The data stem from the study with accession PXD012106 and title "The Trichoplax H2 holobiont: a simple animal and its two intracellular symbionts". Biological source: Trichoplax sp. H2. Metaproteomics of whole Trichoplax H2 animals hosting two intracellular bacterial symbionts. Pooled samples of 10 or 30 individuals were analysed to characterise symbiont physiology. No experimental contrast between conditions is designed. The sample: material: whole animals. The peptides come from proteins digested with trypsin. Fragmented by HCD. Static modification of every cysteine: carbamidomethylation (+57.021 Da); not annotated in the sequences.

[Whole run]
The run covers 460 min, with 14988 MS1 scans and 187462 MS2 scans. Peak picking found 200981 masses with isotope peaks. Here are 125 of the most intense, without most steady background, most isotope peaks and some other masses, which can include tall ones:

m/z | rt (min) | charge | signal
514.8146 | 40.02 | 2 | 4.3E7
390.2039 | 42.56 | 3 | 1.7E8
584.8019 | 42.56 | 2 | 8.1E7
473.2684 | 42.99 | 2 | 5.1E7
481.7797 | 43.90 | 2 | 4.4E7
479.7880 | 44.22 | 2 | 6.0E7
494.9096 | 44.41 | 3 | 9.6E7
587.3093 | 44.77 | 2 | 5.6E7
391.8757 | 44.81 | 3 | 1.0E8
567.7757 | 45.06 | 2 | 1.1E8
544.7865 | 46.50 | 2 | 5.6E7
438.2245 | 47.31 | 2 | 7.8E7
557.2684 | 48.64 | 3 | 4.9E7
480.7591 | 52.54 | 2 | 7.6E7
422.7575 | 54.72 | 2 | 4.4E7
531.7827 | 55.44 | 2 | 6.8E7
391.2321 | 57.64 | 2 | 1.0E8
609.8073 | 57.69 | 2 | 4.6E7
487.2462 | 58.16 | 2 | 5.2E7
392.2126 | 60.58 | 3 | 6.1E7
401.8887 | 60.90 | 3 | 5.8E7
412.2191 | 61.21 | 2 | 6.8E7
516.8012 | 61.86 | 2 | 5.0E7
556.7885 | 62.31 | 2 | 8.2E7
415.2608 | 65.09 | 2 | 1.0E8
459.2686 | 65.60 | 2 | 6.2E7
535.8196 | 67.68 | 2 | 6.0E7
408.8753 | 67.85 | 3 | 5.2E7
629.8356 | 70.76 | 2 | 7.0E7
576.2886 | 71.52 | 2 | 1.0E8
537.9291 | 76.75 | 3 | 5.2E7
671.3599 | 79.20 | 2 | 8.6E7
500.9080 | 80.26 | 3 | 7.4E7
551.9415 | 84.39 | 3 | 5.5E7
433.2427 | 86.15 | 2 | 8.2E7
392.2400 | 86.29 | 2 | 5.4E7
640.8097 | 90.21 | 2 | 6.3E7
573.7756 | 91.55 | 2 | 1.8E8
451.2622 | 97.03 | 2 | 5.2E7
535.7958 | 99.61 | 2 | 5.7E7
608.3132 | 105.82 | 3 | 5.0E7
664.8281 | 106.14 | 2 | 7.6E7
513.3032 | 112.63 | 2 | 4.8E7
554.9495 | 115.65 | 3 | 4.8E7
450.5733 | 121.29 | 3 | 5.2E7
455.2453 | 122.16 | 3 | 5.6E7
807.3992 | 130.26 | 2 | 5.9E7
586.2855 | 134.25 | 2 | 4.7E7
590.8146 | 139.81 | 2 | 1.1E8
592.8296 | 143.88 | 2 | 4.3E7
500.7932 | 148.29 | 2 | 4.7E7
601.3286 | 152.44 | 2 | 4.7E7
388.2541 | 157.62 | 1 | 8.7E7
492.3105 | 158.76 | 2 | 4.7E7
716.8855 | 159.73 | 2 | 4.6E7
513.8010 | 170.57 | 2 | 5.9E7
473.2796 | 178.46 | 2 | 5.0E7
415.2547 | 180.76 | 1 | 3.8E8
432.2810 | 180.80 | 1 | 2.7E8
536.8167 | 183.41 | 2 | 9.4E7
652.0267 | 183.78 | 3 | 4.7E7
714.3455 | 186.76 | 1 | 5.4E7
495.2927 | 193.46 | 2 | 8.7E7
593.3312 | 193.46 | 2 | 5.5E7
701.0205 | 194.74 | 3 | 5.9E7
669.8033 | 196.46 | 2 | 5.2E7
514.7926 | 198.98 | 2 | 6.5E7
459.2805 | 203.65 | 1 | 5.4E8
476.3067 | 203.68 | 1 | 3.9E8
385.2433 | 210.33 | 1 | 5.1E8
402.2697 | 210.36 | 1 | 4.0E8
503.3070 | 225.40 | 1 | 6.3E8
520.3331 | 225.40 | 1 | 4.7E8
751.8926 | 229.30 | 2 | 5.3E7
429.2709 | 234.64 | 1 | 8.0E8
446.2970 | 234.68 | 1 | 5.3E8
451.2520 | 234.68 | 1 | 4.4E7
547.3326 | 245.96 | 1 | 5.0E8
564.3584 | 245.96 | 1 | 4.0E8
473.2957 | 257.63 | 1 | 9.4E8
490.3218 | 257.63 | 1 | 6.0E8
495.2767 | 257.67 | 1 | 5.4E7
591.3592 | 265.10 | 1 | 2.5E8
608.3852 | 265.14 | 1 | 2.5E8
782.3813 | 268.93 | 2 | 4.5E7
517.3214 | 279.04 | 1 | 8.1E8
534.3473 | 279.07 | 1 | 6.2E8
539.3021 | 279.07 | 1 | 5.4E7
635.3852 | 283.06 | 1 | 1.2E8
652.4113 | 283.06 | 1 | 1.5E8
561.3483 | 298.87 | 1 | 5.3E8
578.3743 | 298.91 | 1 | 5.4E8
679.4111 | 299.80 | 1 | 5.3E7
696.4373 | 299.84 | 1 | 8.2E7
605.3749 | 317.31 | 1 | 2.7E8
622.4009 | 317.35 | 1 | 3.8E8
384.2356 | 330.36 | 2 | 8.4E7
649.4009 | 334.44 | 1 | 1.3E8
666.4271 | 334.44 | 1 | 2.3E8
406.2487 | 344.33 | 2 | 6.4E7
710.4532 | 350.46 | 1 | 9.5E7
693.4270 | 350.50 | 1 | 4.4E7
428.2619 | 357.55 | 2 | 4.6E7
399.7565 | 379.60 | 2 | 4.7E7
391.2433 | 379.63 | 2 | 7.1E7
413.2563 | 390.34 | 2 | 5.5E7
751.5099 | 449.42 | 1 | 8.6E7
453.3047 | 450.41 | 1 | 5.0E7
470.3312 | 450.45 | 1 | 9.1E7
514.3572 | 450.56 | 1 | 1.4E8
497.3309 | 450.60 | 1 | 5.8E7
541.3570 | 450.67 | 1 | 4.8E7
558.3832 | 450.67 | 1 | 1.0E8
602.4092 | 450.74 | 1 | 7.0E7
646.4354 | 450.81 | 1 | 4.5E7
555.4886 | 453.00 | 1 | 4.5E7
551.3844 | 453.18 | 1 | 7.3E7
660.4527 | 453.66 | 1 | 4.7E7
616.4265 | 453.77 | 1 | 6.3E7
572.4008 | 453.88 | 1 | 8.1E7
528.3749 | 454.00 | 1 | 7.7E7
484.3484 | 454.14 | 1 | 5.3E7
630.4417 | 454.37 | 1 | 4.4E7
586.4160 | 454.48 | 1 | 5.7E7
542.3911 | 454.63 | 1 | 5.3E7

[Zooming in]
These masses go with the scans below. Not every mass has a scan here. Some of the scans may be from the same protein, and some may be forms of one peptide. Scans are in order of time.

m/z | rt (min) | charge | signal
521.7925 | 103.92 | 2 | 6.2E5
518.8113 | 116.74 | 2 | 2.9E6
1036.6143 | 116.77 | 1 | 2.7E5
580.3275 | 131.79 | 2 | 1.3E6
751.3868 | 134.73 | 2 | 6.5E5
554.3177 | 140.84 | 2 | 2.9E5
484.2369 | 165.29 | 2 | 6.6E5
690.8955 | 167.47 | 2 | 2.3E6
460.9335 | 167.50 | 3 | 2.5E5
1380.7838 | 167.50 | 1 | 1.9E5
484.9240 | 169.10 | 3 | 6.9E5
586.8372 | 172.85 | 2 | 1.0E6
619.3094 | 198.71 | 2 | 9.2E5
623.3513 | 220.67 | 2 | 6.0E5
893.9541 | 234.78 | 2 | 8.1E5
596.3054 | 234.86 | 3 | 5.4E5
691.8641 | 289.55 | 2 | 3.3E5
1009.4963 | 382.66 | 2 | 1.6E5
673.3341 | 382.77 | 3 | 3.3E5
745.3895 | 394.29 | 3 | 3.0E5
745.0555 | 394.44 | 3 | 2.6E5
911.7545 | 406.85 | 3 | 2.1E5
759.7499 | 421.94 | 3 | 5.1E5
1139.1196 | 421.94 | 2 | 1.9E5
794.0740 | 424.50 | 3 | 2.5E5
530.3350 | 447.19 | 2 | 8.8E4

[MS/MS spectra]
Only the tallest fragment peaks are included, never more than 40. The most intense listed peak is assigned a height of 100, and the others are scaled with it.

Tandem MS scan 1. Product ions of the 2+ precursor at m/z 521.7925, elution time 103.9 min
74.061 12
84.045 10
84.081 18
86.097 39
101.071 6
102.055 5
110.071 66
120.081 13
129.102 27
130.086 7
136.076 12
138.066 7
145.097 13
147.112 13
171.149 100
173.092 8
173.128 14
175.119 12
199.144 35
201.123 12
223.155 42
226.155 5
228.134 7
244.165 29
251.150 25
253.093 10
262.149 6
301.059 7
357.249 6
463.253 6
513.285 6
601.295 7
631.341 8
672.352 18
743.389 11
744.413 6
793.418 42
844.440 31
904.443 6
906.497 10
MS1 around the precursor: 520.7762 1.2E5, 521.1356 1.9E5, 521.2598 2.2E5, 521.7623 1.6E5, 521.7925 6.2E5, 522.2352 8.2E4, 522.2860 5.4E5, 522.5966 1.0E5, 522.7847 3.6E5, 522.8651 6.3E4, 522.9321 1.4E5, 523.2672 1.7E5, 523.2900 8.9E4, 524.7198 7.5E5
Fragment ions: T immonium = 74.061 | E-H2O immonium = 84.045 | K-NH3 immonium = 84.081 | L/I immonium = 86.097 | E immonium = 102.055 | y1-H2O = 129.102 | y1-NH3 = 130.086 | TA-CO internal = 145.097 | y1 = 147.112 | a2 = 171.149 | TA internal = 173.092 | VT-CO internal = 173.128 | b2 = 199.144 | VT internal = 201.123 | y2-H2O = 226.155 | y2 = 244.165 | y3 = 357.249 | y9-H2O^2+ = 463.253 | y6 = 672.352 | y7 = 743.389 | y8 = 844.440
Peptide call: VVTAADELPK - 99%
Source protein: Pyruvate carboxylase (TRIADDRAFT_30016, B3S6F2, Trichoplax adhaerens)

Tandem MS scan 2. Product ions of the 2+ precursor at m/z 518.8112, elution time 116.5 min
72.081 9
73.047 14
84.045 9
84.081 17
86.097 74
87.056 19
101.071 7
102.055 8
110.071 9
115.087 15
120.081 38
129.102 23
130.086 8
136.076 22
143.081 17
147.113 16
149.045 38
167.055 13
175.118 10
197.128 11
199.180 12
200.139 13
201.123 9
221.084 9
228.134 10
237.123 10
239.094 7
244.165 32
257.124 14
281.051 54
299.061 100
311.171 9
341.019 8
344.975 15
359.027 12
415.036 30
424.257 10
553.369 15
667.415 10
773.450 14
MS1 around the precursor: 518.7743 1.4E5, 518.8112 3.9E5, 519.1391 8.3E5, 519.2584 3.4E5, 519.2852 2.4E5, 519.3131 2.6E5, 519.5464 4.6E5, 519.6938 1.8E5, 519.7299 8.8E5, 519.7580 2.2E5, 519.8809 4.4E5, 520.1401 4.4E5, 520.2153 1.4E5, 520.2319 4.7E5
Fragment ions: V immonium = 72.081 | K-NH3 immonium = 84.081 | L/I immonium = 86.097 | N immonium = 87.056 | a2 = 115.087 | y1-H2O = 129.102 | y1-NH3 = 130.086 | b2 = 143.081 | y1 = 147.113 | y2 = 244.165 | b3 = 257.124 | NPV internal = 311.171 | INPV internal = 424.257 | y5 = 553.369 | y6 = 667.415
Peptide call: AANINPVIPK - 99%
Source protein: Pyruvate carboxylase (TRIADDRAFT_30016, B3S6F2, Trichoplax adhaerens)

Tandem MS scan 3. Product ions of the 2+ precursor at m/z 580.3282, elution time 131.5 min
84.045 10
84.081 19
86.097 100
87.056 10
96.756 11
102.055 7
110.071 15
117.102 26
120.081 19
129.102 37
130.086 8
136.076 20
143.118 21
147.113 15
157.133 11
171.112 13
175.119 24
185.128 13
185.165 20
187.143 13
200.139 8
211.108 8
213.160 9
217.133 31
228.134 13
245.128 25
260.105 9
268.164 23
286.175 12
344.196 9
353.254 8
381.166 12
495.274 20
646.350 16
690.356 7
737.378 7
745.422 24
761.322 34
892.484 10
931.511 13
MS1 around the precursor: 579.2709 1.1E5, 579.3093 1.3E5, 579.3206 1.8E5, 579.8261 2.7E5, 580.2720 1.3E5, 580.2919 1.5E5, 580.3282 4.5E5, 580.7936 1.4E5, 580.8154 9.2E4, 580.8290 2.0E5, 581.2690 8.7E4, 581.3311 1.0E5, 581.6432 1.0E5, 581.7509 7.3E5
Fragment ions: K-NH3 immonium = 84.081 | L/I immonium = 86.097 | N immonium = 87.056 | F immonium = 120.081 | y1-H2O = 129.102 | y1-NH3 = 130.086 | a2 = 143.118 | y1 = 147.113 | b2 = 171.112 | b3 = 268.164 | PFV internal = 344.196 | y9^2+ = 495.274 | y6 = 646.350 | y7 = 745.422 | y8 = 892.484
Peptide call: VAPFVASNLNK - 99%
Source protein: Pyruvate carboxylase (TRIADDRAFT_30016, B3S6F2, Trichoplax adhaerens)

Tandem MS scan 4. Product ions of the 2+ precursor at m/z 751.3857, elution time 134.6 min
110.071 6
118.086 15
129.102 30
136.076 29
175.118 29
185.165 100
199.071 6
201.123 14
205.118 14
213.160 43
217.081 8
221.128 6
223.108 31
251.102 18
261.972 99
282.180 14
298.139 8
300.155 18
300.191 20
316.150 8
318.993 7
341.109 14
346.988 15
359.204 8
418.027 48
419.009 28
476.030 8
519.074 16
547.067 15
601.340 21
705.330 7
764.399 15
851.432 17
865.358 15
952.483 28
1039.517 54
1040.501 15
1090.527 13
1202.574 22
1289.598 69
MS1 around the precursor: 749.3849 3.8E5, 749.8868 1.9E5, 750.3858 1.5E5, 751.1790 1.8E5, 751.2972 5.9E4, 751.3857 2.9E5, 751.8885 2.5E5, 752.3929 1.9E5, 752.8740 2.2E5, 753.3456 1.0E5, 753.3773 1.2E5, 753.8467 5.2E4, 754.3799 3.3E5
Fragment ions: Y immonium = 136.076 | y1 = 175.118 | a2 = 185.165 | IS internal = 201.123 | b2 = 213.160 | SY-CO internal = 223.108 | SY internal = 251.102 | b3-H2O = 282.180 | b3 = 300.191 | y5 = 601.340 | y6 = 764.399 | y7 = 851.432 | y8 = 952.483 | y9 = 1039.517 | y10 = 1202.574 | y11 = 1289.598
Peptide call: VISYSTSYNQAIR - 99%
Source protein: Pyruvate carboxylase (TRIADDRAFT_30016, B3S6F2, Trichoplax adhaerens)

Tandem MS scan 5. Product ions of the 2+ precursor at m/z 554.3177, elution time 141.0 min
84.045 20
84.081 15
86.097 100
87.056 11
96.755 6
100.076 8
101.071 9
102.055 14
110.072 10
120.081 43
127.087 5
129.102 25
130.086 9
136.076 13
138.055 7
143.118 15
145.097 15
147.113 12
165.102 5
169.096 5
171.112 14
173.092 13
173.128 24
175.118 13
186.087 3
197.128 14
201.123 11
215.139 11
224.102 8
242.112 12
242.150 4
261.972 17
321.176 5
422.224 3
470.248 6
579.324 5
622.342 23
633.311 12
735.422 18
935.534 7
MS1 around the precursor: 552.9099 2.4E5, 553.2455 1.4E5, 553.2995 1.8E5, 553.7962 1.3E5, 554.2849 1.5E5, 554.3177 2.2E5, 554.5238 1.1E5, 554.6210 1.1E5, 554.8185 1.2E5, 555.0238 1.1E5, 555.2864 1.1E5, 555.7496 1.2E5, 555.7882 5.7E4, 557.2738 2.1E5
Fragment ions: K-NH3 immonium = 84.081 | L/I immonium = 86.097 | y1-H2O = 129.102 | y1-NH3 = 130.086 | a2 = 145.097 | y1 = 147.113 | b2 = 173.092 | b3-H2O = 242.112 | y3 = 321.176 | y4 = 422.224 | y6 = 622.342 | y7 = 735.422 | y9 = 935.534
Peptide call: ATSLISLTSSK - 99%
Source protein: Nucleoporin Nup133/Nup155-like C-terminal domain-containing protein (TRIADDRAFT_52740, B3RK73, Trichoplax adhaerens)

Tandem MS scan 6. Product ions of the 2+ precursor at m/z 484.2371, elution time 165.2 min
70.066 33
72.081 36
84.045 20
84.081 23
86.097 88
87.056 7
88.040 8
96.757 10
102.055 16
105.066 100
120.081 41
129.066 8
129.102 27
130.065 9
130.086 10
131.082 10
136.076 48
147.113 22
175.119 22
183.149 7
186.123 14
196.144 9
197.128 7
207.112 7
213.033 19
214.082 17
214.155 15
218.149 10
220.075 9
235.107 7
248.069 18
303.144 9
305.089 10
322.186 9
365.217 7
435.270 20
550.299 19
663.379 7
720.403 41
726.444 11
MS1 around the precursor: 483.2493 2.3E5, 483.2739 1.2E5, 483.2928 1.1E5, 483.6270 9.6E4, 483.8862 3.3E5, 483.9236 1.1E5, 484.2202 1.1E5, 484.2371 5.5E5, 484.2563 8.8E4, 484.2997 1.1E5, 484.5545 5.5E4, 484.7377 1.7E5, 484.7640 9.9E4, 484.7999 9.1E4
Fragment ions: L/I immonium = 86.097 | D immonium = 88.040 | F immonium = 120.081 | y1 = 175.119 | a2 = 220.075 | b2 = 248.069 | b3 = 305.089 | y2 = 322.186 | y3 = 435.270 | y4 = 550.299 | y5 = 663.379 | y6 = 720.403
Peptide call: SCGIDIFR - 99%
Source protein: Pyruvate carboxylase (TRIADDRAFT_30016, B3S6F2, Trichoplax adhaerens)

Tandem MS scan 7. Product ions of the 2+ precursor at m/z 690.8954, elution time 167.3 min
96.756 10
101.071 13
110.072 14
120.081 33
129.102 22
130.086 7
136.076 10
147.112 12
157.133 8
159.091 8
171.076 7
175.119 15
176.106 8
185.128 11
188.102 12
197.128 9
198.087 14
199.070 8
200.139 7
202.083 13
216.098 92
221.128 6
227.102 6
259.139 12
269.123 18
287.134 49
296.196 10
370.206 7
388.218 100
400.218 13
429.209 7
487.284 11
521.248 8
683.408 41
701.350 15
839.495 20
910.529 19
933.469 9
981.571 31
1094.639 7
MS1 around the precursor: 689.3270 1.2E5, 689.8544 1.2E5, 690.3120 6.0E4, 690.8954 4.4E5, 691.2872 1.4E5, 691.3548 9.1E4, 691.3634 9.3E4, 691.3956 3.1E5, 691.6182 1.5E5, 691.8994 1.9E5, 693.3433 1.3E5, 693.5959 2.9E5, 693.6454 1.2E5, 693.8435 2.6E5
Fragment ions: y1-H2O = 129.102 | y1-NH3 = 130.086 | y1 = 147.112 | AI-CO internal = 157.133 | AI internal = 185.128 | a2 = 188.102 | VP internal = 197.128 | b2-H2O = 198.087 | b2-NH3 = 199.070 | b2 = 216.098 | a3 = 259.139 | b3-H2O = 269.123 | b3 = 287.134 | VPV internal = 296.196 | y4-H2O = 370.206 | y4 = 388.218 | b4 = 400.218 | y5 = 487.284 | y7 = 683.408 | y9 = 839.495 | y10 = 910.529 | y11 = 981.571
Peptide call: NTAIAAGVPVVPGSK - 99%
Source protein: Pyruvate carboxylase (TRIADDRAFT_30016, B3S6F2, Trichoplax adhaerens)

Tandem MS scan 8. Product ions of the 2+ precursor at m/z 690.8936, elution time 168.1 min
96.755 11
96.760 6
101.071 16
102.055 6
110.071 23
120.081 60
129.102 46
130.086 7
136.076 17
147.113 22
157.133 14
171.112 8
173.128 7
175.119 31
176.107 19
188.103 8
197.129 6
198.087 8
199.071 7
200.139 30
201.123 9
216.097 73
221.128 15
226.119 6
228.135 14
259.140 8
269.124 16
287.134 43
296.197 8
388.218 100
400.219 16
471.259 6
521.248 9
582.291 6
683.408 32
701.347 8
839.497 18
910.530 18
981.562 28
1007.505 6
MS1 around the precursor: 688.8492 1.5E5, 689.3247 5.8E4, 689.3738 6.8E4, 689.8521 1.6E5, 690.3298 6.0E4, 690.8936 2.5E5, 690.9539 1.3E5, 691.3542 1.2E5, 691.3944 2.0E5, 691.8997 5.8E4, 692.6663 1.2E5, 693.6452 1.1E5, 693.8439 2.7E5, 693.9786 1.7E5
Same precursor as scan 7. Recurring here: that scan's b3, b4, y1, y4, y7, y9, y10 and y11.
Fragment ions: y1-H2O = 129.102 | y1-NH3 = 130.086 | y1 = 147.113 | a2 = 188.103 | VP internal = 197.129 | b2-H2O = 198.087 | b2-NH3 = 199.071 | b2 = 216.097 | AGV internal = 228.135 | a3 = 259.140 | b3-H2O = 269.124 | b3 = 287.134 | VPV internal = 296.197 | y4 = 388.218 | b4 = 400.219 | b5 = 471.259 | b7-NH3 = 582.291 | y7 = 683.408 | y9 = 839.497 | y10 = 910.530 | y11 = 981.562
Peptide call: NTAIAAGVPVVPGSK - 99%
Source protein: Pyruvate carboxylase (TRIADDRAFT_30016, B3S6F2, Trichoplax adhaerens)

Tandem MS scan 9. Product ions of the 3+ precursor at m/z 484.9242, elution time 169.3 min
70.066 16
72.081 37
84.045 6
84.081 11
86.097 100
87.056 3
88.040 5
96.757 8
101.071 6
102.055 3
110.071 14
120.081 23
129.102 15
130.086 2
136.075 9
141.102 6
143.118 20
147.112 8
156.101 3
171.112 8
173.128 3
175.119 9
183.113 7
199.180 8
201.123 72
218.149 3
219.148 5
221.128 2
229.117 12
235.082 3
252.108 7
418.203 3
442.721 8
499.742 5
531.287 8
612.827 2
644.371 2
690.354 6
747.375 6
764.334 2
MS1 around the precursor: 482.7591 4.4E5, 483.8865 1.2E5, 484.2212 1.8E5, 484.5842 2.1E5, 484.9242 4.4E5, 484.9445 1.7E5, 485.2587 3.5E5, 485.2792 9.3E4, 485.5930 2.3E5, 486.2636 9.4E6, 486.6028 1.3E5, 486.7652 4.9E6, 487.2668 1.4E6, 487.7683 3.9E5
Fragment ions: P immonium = 70.066 | E-H2O immonium = 84.045 | L/I immonium = 86.097 | N immonium = 87.056 | a1 = 88.040 | E immonium = 102.055 | H immonium = 110.071 | F immonium = 120.081 | y1 = 175.119 | a2 = 201.123 | b2 = 229.117 | NH internal = 252.108 | y8^2+ = 442.721 | y9^2+ = 499.742 | y11^2+ = 612.827 | y6 = 690.354 | y7 = 747.375
Peptide call: DILINHGPEAFAR - 99%
Source protein: Pyruvate carboxylase (TRIADDRAFT_30016, B3S6F2, Trichoplax adhaerens)

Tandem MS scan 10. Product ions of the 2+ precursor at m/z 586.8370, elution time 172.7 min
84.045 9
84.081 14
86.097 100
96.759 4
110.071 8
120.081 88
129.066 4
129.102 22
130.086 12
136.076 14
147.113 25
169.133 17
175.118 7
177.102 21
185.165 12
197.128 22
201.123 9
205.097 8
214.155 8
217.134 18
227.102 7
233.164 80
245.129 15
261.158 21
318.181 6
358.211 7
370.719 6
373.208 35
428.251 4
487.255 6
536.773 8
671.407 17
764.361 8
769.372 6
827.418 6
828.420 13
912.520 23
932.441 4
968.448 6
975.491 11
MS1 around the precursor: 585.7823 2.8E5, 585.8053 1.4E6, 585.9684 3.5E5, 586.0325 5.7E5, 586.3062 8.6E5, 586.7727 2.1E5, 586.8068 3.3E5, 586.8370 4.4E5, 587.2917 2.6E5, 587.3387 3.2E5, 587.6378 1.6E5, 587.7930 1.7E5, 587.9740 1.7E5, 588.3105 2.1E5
Fragment ions: K-NH3 immonium = 84.081 | L/I immonium = 86.097 | F immonium = 120.081 | y1-H2O = 129.102 | y1-NH3 = 130.086 | y1 = 147.113 | SI internal = 201.123 | a2 = 233.164 | b2 = 261.158 | b3 = 318.181 | y7-H2O^2+ = 370.719 | y8^2+ = 428.251 | y6 = 671.407 | b9 = 912.520
Peptide call: FIGPSPSIINK - 99%
Source protein: Pyruvate carboxylase (TRIADDRAFT_30016, B3S6F2, Trichoplax adhaerens)

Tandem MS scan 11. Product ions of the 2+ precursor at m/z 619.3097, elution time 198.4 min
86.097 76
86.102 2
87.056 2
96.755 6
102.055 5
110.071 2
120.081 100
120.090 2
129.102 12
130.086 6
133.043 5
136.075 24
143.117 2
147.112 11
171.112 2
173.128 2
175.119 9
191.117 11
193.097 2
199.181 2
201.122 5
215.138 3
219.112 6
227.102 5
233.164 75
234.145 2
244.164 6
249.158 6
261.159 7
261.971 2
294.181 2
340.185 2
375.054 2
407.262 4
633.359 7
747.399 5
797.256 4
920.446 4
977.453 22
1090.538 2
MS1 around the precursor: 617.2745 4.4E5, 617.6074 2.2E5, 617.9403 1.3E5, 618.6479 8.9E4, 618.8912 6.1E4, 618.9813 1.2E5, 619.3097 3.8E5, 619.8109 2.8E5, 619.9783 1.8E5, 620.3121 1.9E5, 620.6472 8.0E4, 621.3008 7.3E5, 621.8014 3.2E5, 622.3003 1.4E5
Fragment ions: L/I immonium = 86.097 | N immonium = 87.056 | E immonium = 102.055 | F immonium = 120.081 | y1-H2O = 129.102 | y1-NH3 = 130.086 | y1 = 147.112 | PE internal = 227.102 | a2 = 233.164 | b2 = 261.159 | y2 = 294.181 | PEL internal = 340.185 | y3 = 407.262 | y5 = 633.359 | y6 = 747.399 | y8 = 977.453 | y9 = 1090.538
Peptide call: FIDDNPELFK - 99%
Source protein: Pyruvate carboxylase (TRIADDRAFT_30016, B3S6F2, Trichoplax adhaerens)

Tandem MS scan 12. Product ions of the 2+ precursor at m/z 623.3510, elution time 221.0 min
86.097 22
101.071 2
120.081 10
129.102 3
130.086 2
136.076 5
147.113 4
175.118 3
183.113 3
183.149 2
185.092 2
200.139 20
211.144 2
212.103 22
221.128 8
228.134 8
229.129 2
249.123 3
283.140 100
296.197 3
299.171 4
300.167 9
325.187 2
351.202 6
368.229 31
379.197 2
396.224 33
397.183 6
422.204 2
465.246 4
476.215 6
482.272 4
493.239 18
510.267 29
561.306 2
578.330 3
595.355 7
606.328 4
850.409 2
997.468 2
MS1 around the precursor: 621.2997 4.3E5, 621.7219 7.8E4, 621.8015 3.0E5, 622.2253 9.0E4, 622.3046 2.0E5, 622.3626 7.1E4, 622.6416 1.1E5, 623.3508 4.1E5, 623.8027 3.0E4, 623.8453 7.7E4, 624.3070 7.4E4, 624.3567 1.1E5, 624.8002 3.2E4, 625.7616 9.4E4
Fragment ions: none
Peptide call: not identified

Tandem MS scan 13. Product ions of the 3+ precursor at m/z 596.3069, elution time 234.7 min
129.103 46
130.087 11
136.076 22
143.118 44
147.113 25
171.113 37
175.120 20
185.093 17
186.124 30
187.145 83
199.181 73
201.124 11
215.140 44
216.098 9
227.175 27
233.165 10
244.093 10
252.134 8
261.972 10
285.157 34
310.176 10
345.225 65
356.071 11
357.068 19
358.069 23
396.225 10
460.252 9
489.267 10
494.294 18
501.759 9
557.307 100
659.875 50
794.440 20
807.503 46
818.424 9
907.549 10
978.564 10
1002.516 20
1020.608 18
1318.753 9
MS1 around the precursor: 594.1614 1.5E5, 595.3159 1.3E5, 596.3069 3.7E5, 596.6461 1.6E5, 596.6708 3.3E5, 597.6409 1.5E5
Fragment ions: y1 = 175.120 | a2 = 187.145 | b2 = 215.140 | y3 = 345.225 | PALN internal = 396.225 | y4 = 460.252 | y5 = 557.307
Peptide call: LTTEDPALNFQPDIGR - 90%
Source protein: Pyruvate carboxylase (TRIADDRAFT_30016, B3S6F2, Trichoplax adhaerens)

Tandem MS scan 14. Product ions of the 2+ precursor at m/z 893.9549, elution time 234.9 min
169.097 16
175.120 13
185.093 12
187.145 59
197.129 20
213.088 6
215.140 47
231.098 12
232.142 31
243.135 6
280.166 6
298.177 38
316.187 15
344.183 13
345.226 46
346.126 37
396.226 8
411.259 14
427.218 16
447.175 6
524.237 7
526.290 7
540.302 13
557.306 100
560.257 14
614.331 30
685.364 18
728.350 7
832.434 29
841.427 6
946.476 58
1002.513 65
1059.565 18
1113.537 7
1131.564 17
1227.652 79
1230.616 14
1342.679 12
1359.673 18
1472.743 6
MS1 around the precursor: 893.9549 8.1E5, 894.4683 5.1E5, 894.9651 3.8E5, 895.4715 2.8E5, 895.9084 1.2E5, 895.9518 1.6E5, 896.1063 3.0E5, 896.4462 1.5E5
The same neutral mass as scan 13, at another charge and at about the same time. Shared peaks include scan 13's b2, y1, y3 and y5.
Fragment ions: PA internal = 169.097 | y1 = 175.120 | DP-CO internal = 185.093 | a2 = 187.145 | b2-H2O = 197.129 | DP internal = 213.088 | b2 = 215.140 | TE internal = 231.098 | y2 = 232.142 | b3-H2O = 298.177 | b3 = 316.187 | y3 = 345.226 | TED internal = 346.126 | PALN internal = 396.226 | b4-H2O = 427.218 | TTED internal = 447.175 | y5 = 557.306 | b5 = 560.257 | y11^2+ = 614.331 | y6 = 685.364 | b7 = 728.350 | y7 = 832.434 | b8 = 841.427 | y8 = 946.476 | y9 = 1059.565 | y11 = 1227.652 | b11 = 1230.616 | y12 = 1342.679
Peptide call: LTTEDPALNFQPDIGR - 99%
Source protein: Pyruvate carboxylase (TRIADDRAFT_30016, B3S6F2, Trichoplax adhaerens)
Probable second peptide in the scan: TITLEVEPSDTIENVK (2+, m/z 894.47): y9 = 1002.513 | y10 = 1131.564 | y12 = 1359.673 | y13 = 1472.743

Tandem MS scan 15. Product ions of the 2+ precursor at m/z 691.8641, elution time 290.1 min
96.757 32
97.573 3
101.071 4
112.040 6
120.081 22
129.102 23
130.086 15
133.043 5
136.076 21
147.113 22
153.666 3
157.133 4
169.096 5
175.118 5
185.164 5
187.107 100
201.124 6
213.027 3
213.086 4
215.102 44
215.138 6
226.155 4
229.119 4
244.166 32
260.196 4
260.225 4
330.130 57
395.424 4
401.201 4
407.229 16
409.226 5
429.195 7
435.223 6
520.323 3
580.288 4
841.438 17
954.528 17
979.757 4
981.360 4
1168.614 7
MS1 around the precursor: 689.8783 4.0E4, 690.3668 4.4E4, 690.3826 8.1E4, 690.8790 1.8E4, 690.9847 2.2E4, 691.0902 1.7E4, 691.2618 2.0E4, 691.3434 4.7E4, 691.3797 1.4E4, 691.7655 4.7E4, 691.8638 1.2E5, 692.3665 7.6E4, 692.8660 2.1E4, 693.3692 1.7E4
Fragment ions: y1-H2O = 129.102 | y1-NH3 = 130.086 | Y immonium = 136.076 | y1 = 147.113 | a2 = 187.107 | LS internal = 201.124 | b2 = 215.102 | y2-H2O = 226.155 | y2 = 244.166 | b3 = 330.130 | a4 = 401.201 | y3 = 407.229 | b4 = 429.195 | LSYA internal = 435.223 | y7 = 841.438 | y8 = 954.528 | y10 = 1168.614
Peptide call: DVDVLSYALYPK - 99%
Source protein: Pyruvate carboxylase (TRIADDRAFT_30016, B3S6F2, Trichoplax adhaerens)

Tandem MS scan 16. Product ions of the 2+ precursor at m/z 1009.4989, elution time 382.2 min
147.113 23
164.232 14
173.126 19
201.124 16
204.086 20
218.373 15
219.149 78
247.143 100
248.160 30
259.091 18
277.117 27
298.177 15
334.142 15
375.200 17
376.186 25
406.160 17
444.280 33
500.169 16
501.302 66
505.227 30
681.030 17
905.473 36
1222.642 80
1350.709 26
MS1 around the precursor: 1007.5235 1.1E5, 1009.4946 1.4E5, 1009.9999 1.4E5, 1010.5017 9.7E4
Fragment ions: y1 = 147.113 | VT-CO internal = 173.126 | VT internal = 201.124 | a2 = 219.149 | b2 = 247.143 | y2 = 248.160 | EE internal = 259.091 | FE internal = 277.117 | PVT internal = 298.177 | b3 = 376.186 | FEE internal = 406.160 | y4 = 444.280 | y5 = 501.302 | b4 = 505.227 | y8 = 905.473 | y11 = 1222.642 | y12 = 1350.709
Peptide call: VFEEYQGFIEQFGPVTK - 99%
Source protein: Pyruvate carboxylase (TRIADDRAFT_30016, B3S6F2, Trichoplax adhaerens)

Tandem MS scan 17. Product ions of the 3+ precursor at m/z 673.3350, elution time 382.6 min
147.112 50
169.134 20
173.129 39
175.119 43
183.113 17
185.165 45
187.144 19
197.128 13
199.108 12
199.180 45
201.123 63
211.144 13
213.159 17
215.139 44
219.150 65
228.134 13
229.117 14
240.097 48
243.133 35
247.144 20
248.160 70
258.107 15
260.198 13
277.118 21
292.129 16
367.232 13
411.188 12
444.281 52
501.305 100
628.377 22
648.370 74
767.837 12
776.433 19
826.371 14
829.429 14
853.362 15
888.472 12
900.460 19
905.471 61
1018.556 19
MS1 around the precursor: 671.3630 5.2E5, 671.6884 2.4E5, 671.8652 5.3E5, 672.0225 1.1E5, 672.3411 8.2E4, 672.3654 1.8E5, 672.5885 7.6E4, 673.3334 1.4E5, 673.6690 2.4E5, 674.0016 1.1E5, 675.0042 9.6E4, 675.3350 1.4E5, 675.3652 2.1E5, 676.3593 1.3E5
Same neutral mass as scan 16, at another charge and at about the same time. Recurring here: that scan's b2, y1, y2, y4, y5 and y8.
Fragment ions: y1 = 147.112 | PV-CO internal = 169.134 | VT-CO internal = 173.129 | VT-H2O internal = 183.113 | PV internal = 197.128 | VT internal = 201.123 | IE-CO internal = 215.139 | a2 = 219.150 | EQ-H2O internal = 240.097 | IE internal = 243.133 | b2 = 247.144 | y2 = 248.160 | EQ internal = 258.107 | FE internal = 277.118 | YQ internal = 292.129 | y4 = 444.281 | y5 = 501.305 | y6 = 648.370 | y7 = 776.433 | y8 = 905.471 | y9 = 1018.556
Peptide call: VFEEYQGFIEQFGPVTK - 99%
Source protein: Pyruvate carboxylase (TRIADDRAFT_30016, B3S6F2, Trichoplax adhaerens)

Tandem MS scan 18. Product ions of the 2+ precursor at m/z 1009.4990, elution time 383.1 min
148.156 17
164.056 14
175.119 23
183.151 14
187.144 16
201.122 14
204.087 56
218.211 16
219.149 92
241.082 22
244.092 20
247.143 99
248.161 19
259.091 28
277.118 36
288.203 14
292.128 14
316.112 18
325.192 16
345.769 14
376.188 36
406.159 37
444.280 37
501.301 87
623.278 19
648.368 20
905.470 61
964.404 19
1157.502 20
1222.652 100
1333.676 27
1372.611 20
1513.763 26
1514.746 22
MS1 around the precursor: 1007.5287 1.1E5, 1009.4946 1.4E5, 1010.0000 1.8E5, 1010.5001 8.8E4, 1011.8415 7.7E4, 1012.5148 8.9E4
Same precursor as scan 16. Recurring here: that scan's b2, b3, y2, y4, y5, y8 and y11.
Fragment ions: VT internal = 201.122 | a2 = 219.149 | EE-H2O internal = 241.082 | b2 = 247.143 | y2 = 248.161 | EE internal = 259.091 | FE internal = 277.118 | YQ internal = 292.128 | b3 = 376.188 | FEE internal = 406.159 | y4 = 444.280 | y5 = 501.301 | y6 = 648.368 | y8 = 905.470 | y11 = 1222.652 | y12-NH3 = 1333.676 | y13 = 1513.763
Peptide call: VFEEYQGFIEQFGPVTK - 99%
Source protein: Pyruvate carboxylase (TRIADDRAFT_30016, B3S6F2, Trichoplax adhaerens)

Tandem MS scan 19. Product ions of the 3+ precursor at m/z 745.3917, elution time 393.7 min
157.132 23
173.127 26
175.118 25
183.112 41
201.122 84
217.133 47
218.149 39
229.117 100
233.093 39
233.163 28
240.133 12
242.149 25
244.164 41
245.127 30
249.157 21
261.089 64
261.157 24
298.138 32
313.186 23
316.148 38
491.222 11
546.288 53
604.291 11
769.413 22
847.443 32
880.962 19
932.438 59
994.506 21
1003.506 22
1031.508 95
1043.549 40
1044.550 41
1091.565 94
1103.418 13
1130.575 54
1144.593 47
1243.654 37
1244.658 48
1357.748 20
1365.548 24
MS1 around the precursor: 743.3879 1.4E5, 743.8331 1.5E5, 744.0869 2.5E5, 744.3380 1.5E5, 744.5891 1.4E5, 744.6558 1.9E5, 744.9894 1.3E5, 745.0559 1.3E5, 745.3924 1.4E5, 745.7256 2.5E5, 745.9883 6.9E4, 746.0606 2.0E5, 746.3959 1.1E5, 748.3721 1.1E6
Fragment ions: a2 = 201.122 | y2 = 218.149 | b2 = 229.117 | GAI internal = 242.149 | b3-H2O = 298.138 | AGAI internal = 313.186 | b3 = 316.148 | y15-H2O^2+ = 769.413 | y20-NH3^2+ = 994.506 | y9 = 1043.549 | y9 isotope = 1044.550 | y10 = 1130.575 | y11 = 1243.654 | y11 isotope = 1244.658
Peptide call: IDSASGFAGAIISPHYDSLLAK at M+1 - 90%
Source protein: Pyruvate carboxylase (TRIADDRAFT_30016, B3S6F2, Trichoplax adhaerens)

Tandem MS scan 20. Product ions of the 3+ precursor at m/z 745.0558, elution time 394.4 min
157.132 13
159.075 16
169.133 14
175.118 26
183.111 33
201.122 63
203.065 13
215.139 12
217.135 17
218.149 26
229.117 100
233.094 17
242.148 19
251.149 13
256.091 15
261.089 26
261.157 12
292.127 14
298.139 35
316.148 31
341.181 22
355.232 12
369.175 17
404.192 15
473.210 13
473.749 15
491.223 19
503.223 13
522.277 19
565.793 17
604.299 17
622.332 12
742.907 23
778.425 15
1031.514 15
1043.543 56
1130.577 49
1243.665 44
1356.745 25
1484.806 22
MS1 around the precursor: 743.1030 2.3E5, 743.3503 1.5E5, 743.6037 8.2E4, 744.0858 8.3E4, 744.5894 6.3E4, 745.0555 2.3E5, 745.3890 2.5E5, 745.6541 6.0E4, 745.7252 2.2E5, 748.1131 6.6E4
Fragment ions: SA internal = 159.075 | a2 = 201.122 | DS internal = 203.065 | y2 = 218.149 | b2 = 229.117 | GAI internal = 242.148 | SGF internal = 292.127 | b3-H2O = 298.139 | b3 = 316.148 | GAII internal = 355.232 | b4-H2O = 369.175 | y8^2+ = 473.749 | y9^2+ = 522.277 | y10^2+ = 565.793 | y11^2+ = 622.332 | y14^2+ = 742.907 | y15^2+ = 778.425 | y9 = 1043.543 | y10 = 1130.577 | y11 = 1243.665 | y12 = 1356.745 | y14 = 1484.806
Peptide call: IDSASGFAGAIISPHYDSLLAK - 90%
Source protein: Pyruvate carboxylase (TRIADDRAFT_30016, B3S6F2, Trichoplax adhaerens)

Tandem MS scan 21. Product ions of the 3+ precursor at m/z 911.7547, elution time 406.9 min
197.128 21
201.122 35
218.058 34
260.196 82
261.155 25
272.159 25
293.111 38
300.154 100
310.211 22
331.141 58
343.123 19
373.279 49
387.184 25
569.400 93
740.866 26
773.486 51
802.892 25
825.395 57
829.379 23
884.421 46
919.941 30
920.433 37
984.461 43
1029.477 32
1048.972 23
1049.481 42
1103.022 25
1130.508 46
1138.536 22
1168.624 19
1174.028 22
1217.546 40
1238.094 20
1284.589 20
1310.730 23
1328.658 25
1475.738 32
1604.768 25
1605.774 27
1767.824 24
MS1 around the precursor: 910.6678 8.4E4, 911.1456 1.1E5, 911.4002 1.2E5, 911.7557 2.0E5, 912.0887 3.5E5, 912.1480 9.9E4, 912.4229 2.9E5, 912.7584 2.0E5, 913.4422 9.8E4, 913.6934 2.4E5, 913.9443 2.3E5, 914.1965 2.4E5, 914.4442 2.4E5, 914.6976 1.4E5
Fragment ions: PV internal = 197.128 | IS internal = 201.122 | y2 = 260.196 | a3 = 272.159 | YE internal = 293.111 | b3 = 300.154 | PVI internal = 310.211 | y3 = 373.279 | b4 = 387.184 | y5 = 569.400 | y7 = 773.486 | y13^2+ = 802.892 | y14^2+ = 884.421 | y15^2+ = 919.941 | y16^2+ = 984.461 | y17^2+ = 1048.972 | y17^2+ isotope = 1049.481 | y18^2+ = 1130.508 | y10 = 1168.624 | y19^2+ = 1174.028 | y20^2+ = 1217.546 | y11 = 1328.658 | y12 = 1475.738 | y13 = 1604.768 | y13 isotope = 1605.774 | y14 = 1767.824
Peptide call: DAISSYEEAYEFCEEHGFPVILK - 99%
Source protein: Pyruvate carboxylase (TRIADDRAFT_30016, B3S6F2, Trichoplax adhaerens)

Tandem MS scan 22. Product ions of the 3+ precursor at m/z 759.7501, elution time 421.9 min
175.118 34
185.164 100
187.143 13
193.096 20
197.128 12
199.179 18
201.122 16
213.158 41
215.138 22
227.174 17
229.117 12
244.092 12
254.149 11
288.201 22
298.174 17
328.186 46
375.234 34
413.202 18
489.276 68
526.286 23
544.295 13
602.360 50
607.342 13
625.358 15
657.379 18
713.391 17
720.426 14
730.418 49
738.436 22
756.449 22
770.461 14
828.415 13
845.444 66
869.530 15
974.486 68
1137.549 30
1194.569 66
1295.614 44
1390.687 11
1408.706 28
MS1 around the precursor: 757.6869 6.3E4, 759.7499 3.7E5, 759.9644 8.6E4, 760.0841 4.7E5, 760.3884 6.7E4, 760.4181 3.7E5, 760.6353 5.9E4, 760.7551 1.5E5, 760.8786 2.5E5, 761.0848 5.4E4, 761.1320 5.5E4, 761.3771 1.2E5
Fragment ions: y1 = 175.118 | a2 = 185.164 | LT-CO internal = 187.143 | LT-H2O internal = 197.128 | LI-CO internal = 199.179 | SL internal = 201.122 | b2 = 213.158 | LT internal = 215.138 | LI internal = 227.174 | DL internal = 229.117 | DQ internal = 244.092 | y2 = 288.201 | b3 = 328.186 | y3 = 375.234 | y4 = 489.276 | y5 = 602.360 | b6-H2O = 625.358 | y6-NH3 = 713.391 | y6 = 730.418 | b7-H2O = 738.436 | b7 = 756.449 | y7-NH3 = 828.415 | y7 = 845.444 | b8 = 869.530 | y8 = 974.486 | y9 = 1137.549 | y10 = 1194.569 | y11 = 1295.614 | y12-H2O = 1390.687 | y12 = 1408.706
Peptide call: LVDLTTLILTGYEDQLNSLR - 99%
Source protein: Nucleoporin Nup133/Nup155-like C-terminal domain-containing protein (TRIADDRAFT_52740, B3RK73, Trichoplax adhaerens)

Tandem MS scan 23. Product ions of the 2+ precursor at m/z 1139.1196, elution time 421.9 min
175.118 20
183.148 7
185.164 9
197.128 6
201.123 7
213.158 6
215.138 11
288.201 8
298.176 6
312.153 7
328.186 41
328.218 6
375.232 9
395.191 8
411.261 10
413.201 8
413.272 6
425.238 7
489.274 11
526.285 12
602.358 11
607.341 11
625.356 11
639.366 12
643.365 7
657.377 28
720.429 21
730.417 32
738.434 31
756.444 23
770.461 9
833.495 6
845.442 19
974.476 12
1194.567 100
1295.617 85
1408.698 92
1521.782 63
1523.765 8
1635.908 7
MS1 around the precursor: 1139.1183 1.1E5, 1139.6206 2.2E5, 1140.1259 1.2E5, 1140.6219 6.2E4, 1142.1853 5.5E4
The same neutral mass as scan 22, in a different charge state and at about the same time. Recurring here: scan 22's y4, y5, y6, y7, y8, y10, y11 and y12.
Fragment ions: y1 = 175.118 | a2 = 185.164 | LT-H2O internal = 197.128 | SL internal = 201.123 | b2 = 213.158 | LT internal = 215.138 | y2 = 288.201 | b3 = 328.186 | TLI internal = 328.218 | y3 = 375.232 | y4 = 489.274 | y5 = 602.358 | b6-H2O = 625.356 | b6 = 643.365 | y6 = 730.417 | b7-H2O = 738.434 | b7 = 756.444 | y7 = 845.442 | y8 = 974.476 | y10 = 1194.567 | y11 = 1295.617 | y12 = 1408.698 | y13 = 1521.782
Peptide call: LVDLTTLILTGYEDQLNSLR - 99%
Source protein: Nucleoporin Nup133/Nup155-like C-terminal domain-containing protein (TRIADDRAFT_52740, B3RK73, Trichoplax adhaerens)

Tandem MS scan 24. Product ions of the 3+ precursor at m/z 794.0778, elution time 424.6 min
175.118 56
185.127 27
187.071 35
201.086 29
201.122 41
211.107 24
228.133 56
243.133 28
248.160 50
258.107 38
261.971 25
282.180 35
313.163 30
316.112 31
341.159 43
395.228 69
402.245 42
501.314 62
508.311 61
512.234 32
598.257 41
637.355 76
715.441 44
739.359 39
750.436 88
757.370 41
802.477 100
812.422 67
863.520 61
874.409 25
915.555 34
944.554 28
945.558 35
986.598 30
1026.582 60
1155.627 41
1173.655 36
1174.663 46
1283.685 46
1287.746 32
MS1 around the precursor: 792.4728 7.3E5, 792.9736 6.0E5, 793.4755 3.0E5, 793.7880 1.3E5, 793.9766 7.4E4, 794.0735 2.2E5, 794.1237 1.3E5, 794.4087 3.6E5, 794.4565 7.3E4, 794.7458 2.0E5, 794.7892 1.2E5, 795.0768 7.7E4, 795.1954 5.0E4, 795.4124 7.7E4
Fragment ions: EG internal = 187.071 | AE internal = 201.086 | b2-NH3 = 211.107 | b2 = 228.133 | EL internal = 243.133 | y2 = 248.160 | QE internal = 258.107 | EGE internal = 316.112 | PGW internal = 341.159 | y3 = 395.228 | y4 = 508.311 | PGWGAE internal = 598.257 | y5 = 637.355 | b7-H2O = 739.359 | y6 = 750.436 | b7 = 757.370 | y14^2+ = 812.422 | y7 = 863.520 | y8 = 1026.582 | y9 = 1155.627 | y11 = 1283.685
Peptide call: VQEGELTPGWGAEYLIELFTK - 99%
Source protein: AAA+ ATPase domain-containing protein (TRIADDRAFT_19400, B3RIU6, Trichoplax adhaerens)
Probable second peptide in the scan: KPLVIIAEDIDGEALSTLVLNR (3+, m/z 793.79): y1 = 175.118 | y3 = 402.245 | y4 = 501.314 | y6 = 715.441 | y7 = 802.477 | y8 = 915.555 | y9 = 986.598

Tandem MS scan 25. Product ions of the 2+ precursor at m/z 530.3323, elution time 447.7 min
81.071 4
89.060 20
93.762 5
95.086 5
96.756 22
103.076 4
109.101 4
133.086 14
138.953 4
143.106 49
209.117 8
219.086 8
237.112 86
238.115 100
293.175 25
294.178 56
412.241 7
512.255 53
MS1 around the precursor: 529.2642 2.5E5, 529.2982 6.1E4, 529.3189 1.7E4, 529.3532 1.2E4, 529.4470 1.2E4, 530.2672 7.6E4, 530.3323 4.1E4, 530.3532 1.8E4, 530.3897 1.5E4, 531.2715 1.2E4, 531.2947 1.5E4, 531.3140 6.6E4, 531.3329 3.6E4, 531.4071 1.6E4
Fragment ions: y2 = 294.178
Peptide call: LPKKVEAFK - 30%; or something else - 70%
Source protein: RCC1-like domain-containing protein (TRIADDRAFT_54961, B3RTG9, Trichoplax adhaerens), if the peptide is right

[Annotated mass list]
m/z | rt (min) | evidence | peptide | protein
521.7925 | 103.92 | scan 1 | VVTAADELPK | Pyruvate carboxylase (B3S6F2)
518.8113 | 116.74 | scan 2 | AANINPVIPK | Pyruvate carboxylase (B3S6F2)
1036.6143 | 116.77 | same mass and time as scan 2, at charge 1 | AANINPVIPK | Pyruvate carboxylase (B3S6F2)
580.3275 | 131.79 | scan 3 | VAPFVASNLNK | Pyruvate carboxylase (B3S6F2)
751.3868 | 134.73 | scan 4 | VISYSTSYNQAIR | Pyruvate carboxylase (B3S6F2)
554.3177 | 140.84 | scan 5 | ATSLISLTSSK | Nucleoporin Nup133/Nup155-like C-terminal domain-containing protein (B3RK73)
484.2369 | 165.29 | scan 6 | SCGIDIFR | Pyruvate carboxylase (B3S6F2)
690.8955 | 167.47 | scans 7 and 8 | NTAIAAGVPVVPGSK | Pyruvate carboxylase (B3S6F2)
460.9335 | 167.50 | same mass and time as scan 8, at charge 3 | NTAIAAGVPVVPGSK | Pyruvate carboxylase (B3S6F2)
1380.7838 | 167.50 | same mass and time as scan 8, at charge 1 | NTAIAAGVPVVPGSK | Pyruvate carboxylase (B3S6F2)
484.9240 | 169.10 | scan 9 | DILINHGPEAFAR | Pyruvate carboxylase (B3S6F2)
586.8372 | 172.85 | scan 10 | FIGPSPSIINK | Pyruvate carboxylase (B3S6F2)
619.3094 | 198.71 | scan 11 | FIDDNPELFK | Pyruvate carboxylase (B3S6F2)
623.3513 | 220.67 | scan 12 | unassigned | -
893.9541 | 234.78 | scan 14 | LTTEDPALNFQPDIGR | Pyruvate carboxylase (B3S6F2)
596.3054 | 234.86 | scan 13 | LTTEDPALNFQPDIGR | Pyruvate carboxylase (B3S6F2)
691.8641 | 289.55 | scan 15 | DVDVLSYALYPK | Pyruvate carboxylase (B3S6F2)
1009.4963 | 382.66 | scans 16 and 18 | VFEEYQGFIEQFGPVTK | Pyruvate carboxylase (B3S6F2)
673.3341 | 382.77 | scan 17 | VFEEYQGFIEQFGPVTK | Pyruvate carboxylase (B3S6F2)
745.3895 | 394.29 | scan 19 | IDSASGFAGAIISPHYDSLLAK at M+1 | Pyruvate carboxylase (B3S6F2)
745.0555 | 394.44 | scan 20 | IDSASGFAGAIISPHYDSLLAK | Pyruvate carboxylase (B3S6F2)
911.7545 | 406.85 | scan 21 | DAISSYEEAYEFCEEHGFPVILK | Pyruvate carboxylase (B3S6F2)
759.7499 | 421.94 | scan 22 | LVDLTTLILTGYEDQLNSLR | Nucleoporin Nup133/Nup155-like C-terminal domain-containing protein (B3RK73)
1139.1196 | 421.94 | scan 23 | LVDLTTLILTGYEDQLNSLR | Nucleoporin Nup133/Nup155-like C-terminal domain-containing protein (B3RK73)
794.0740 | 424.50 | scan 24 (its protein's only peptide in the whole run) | VQEGELTPGWGAEYLIELFTK | AAA+ ATPase domain-containing protein (B3RIU6) (rests on one peptide)
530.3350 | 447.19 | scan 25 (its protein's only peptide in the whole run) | LPKKVEAFK (only a guess) | RCC1-like domain-containing protein (B3RTG9), if the peptide is right (rests on one peptide)

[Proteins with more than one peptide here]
- Scans 1, 2, 3, 4, 6, 7, 8, 9, 10, 11, 13, 14, 15, 16, 17, 18, 19, 20 and 21: 14 peptides of Pyruvate carboxylase (TRIADDRAFT_30016, B3S6F2, Trichoplax adhaerens). These scans cover residues 142-152, 161-198, 210-219, 382-397, 411-445, 484-493, 526-535, 549-561, 596-606, 674-681 and 1011-1039 of its 1188 residues.
- Scans 5, 22 and 23: 2 peptides of Nucleoporin Nup133/Nup155-like C-terminal domain-containing protein (TRIADDRAFT_52740, B3RK73, Trichoplax adhaerens). These scans cover residues 414-424 and 690-709 of its 958 residues.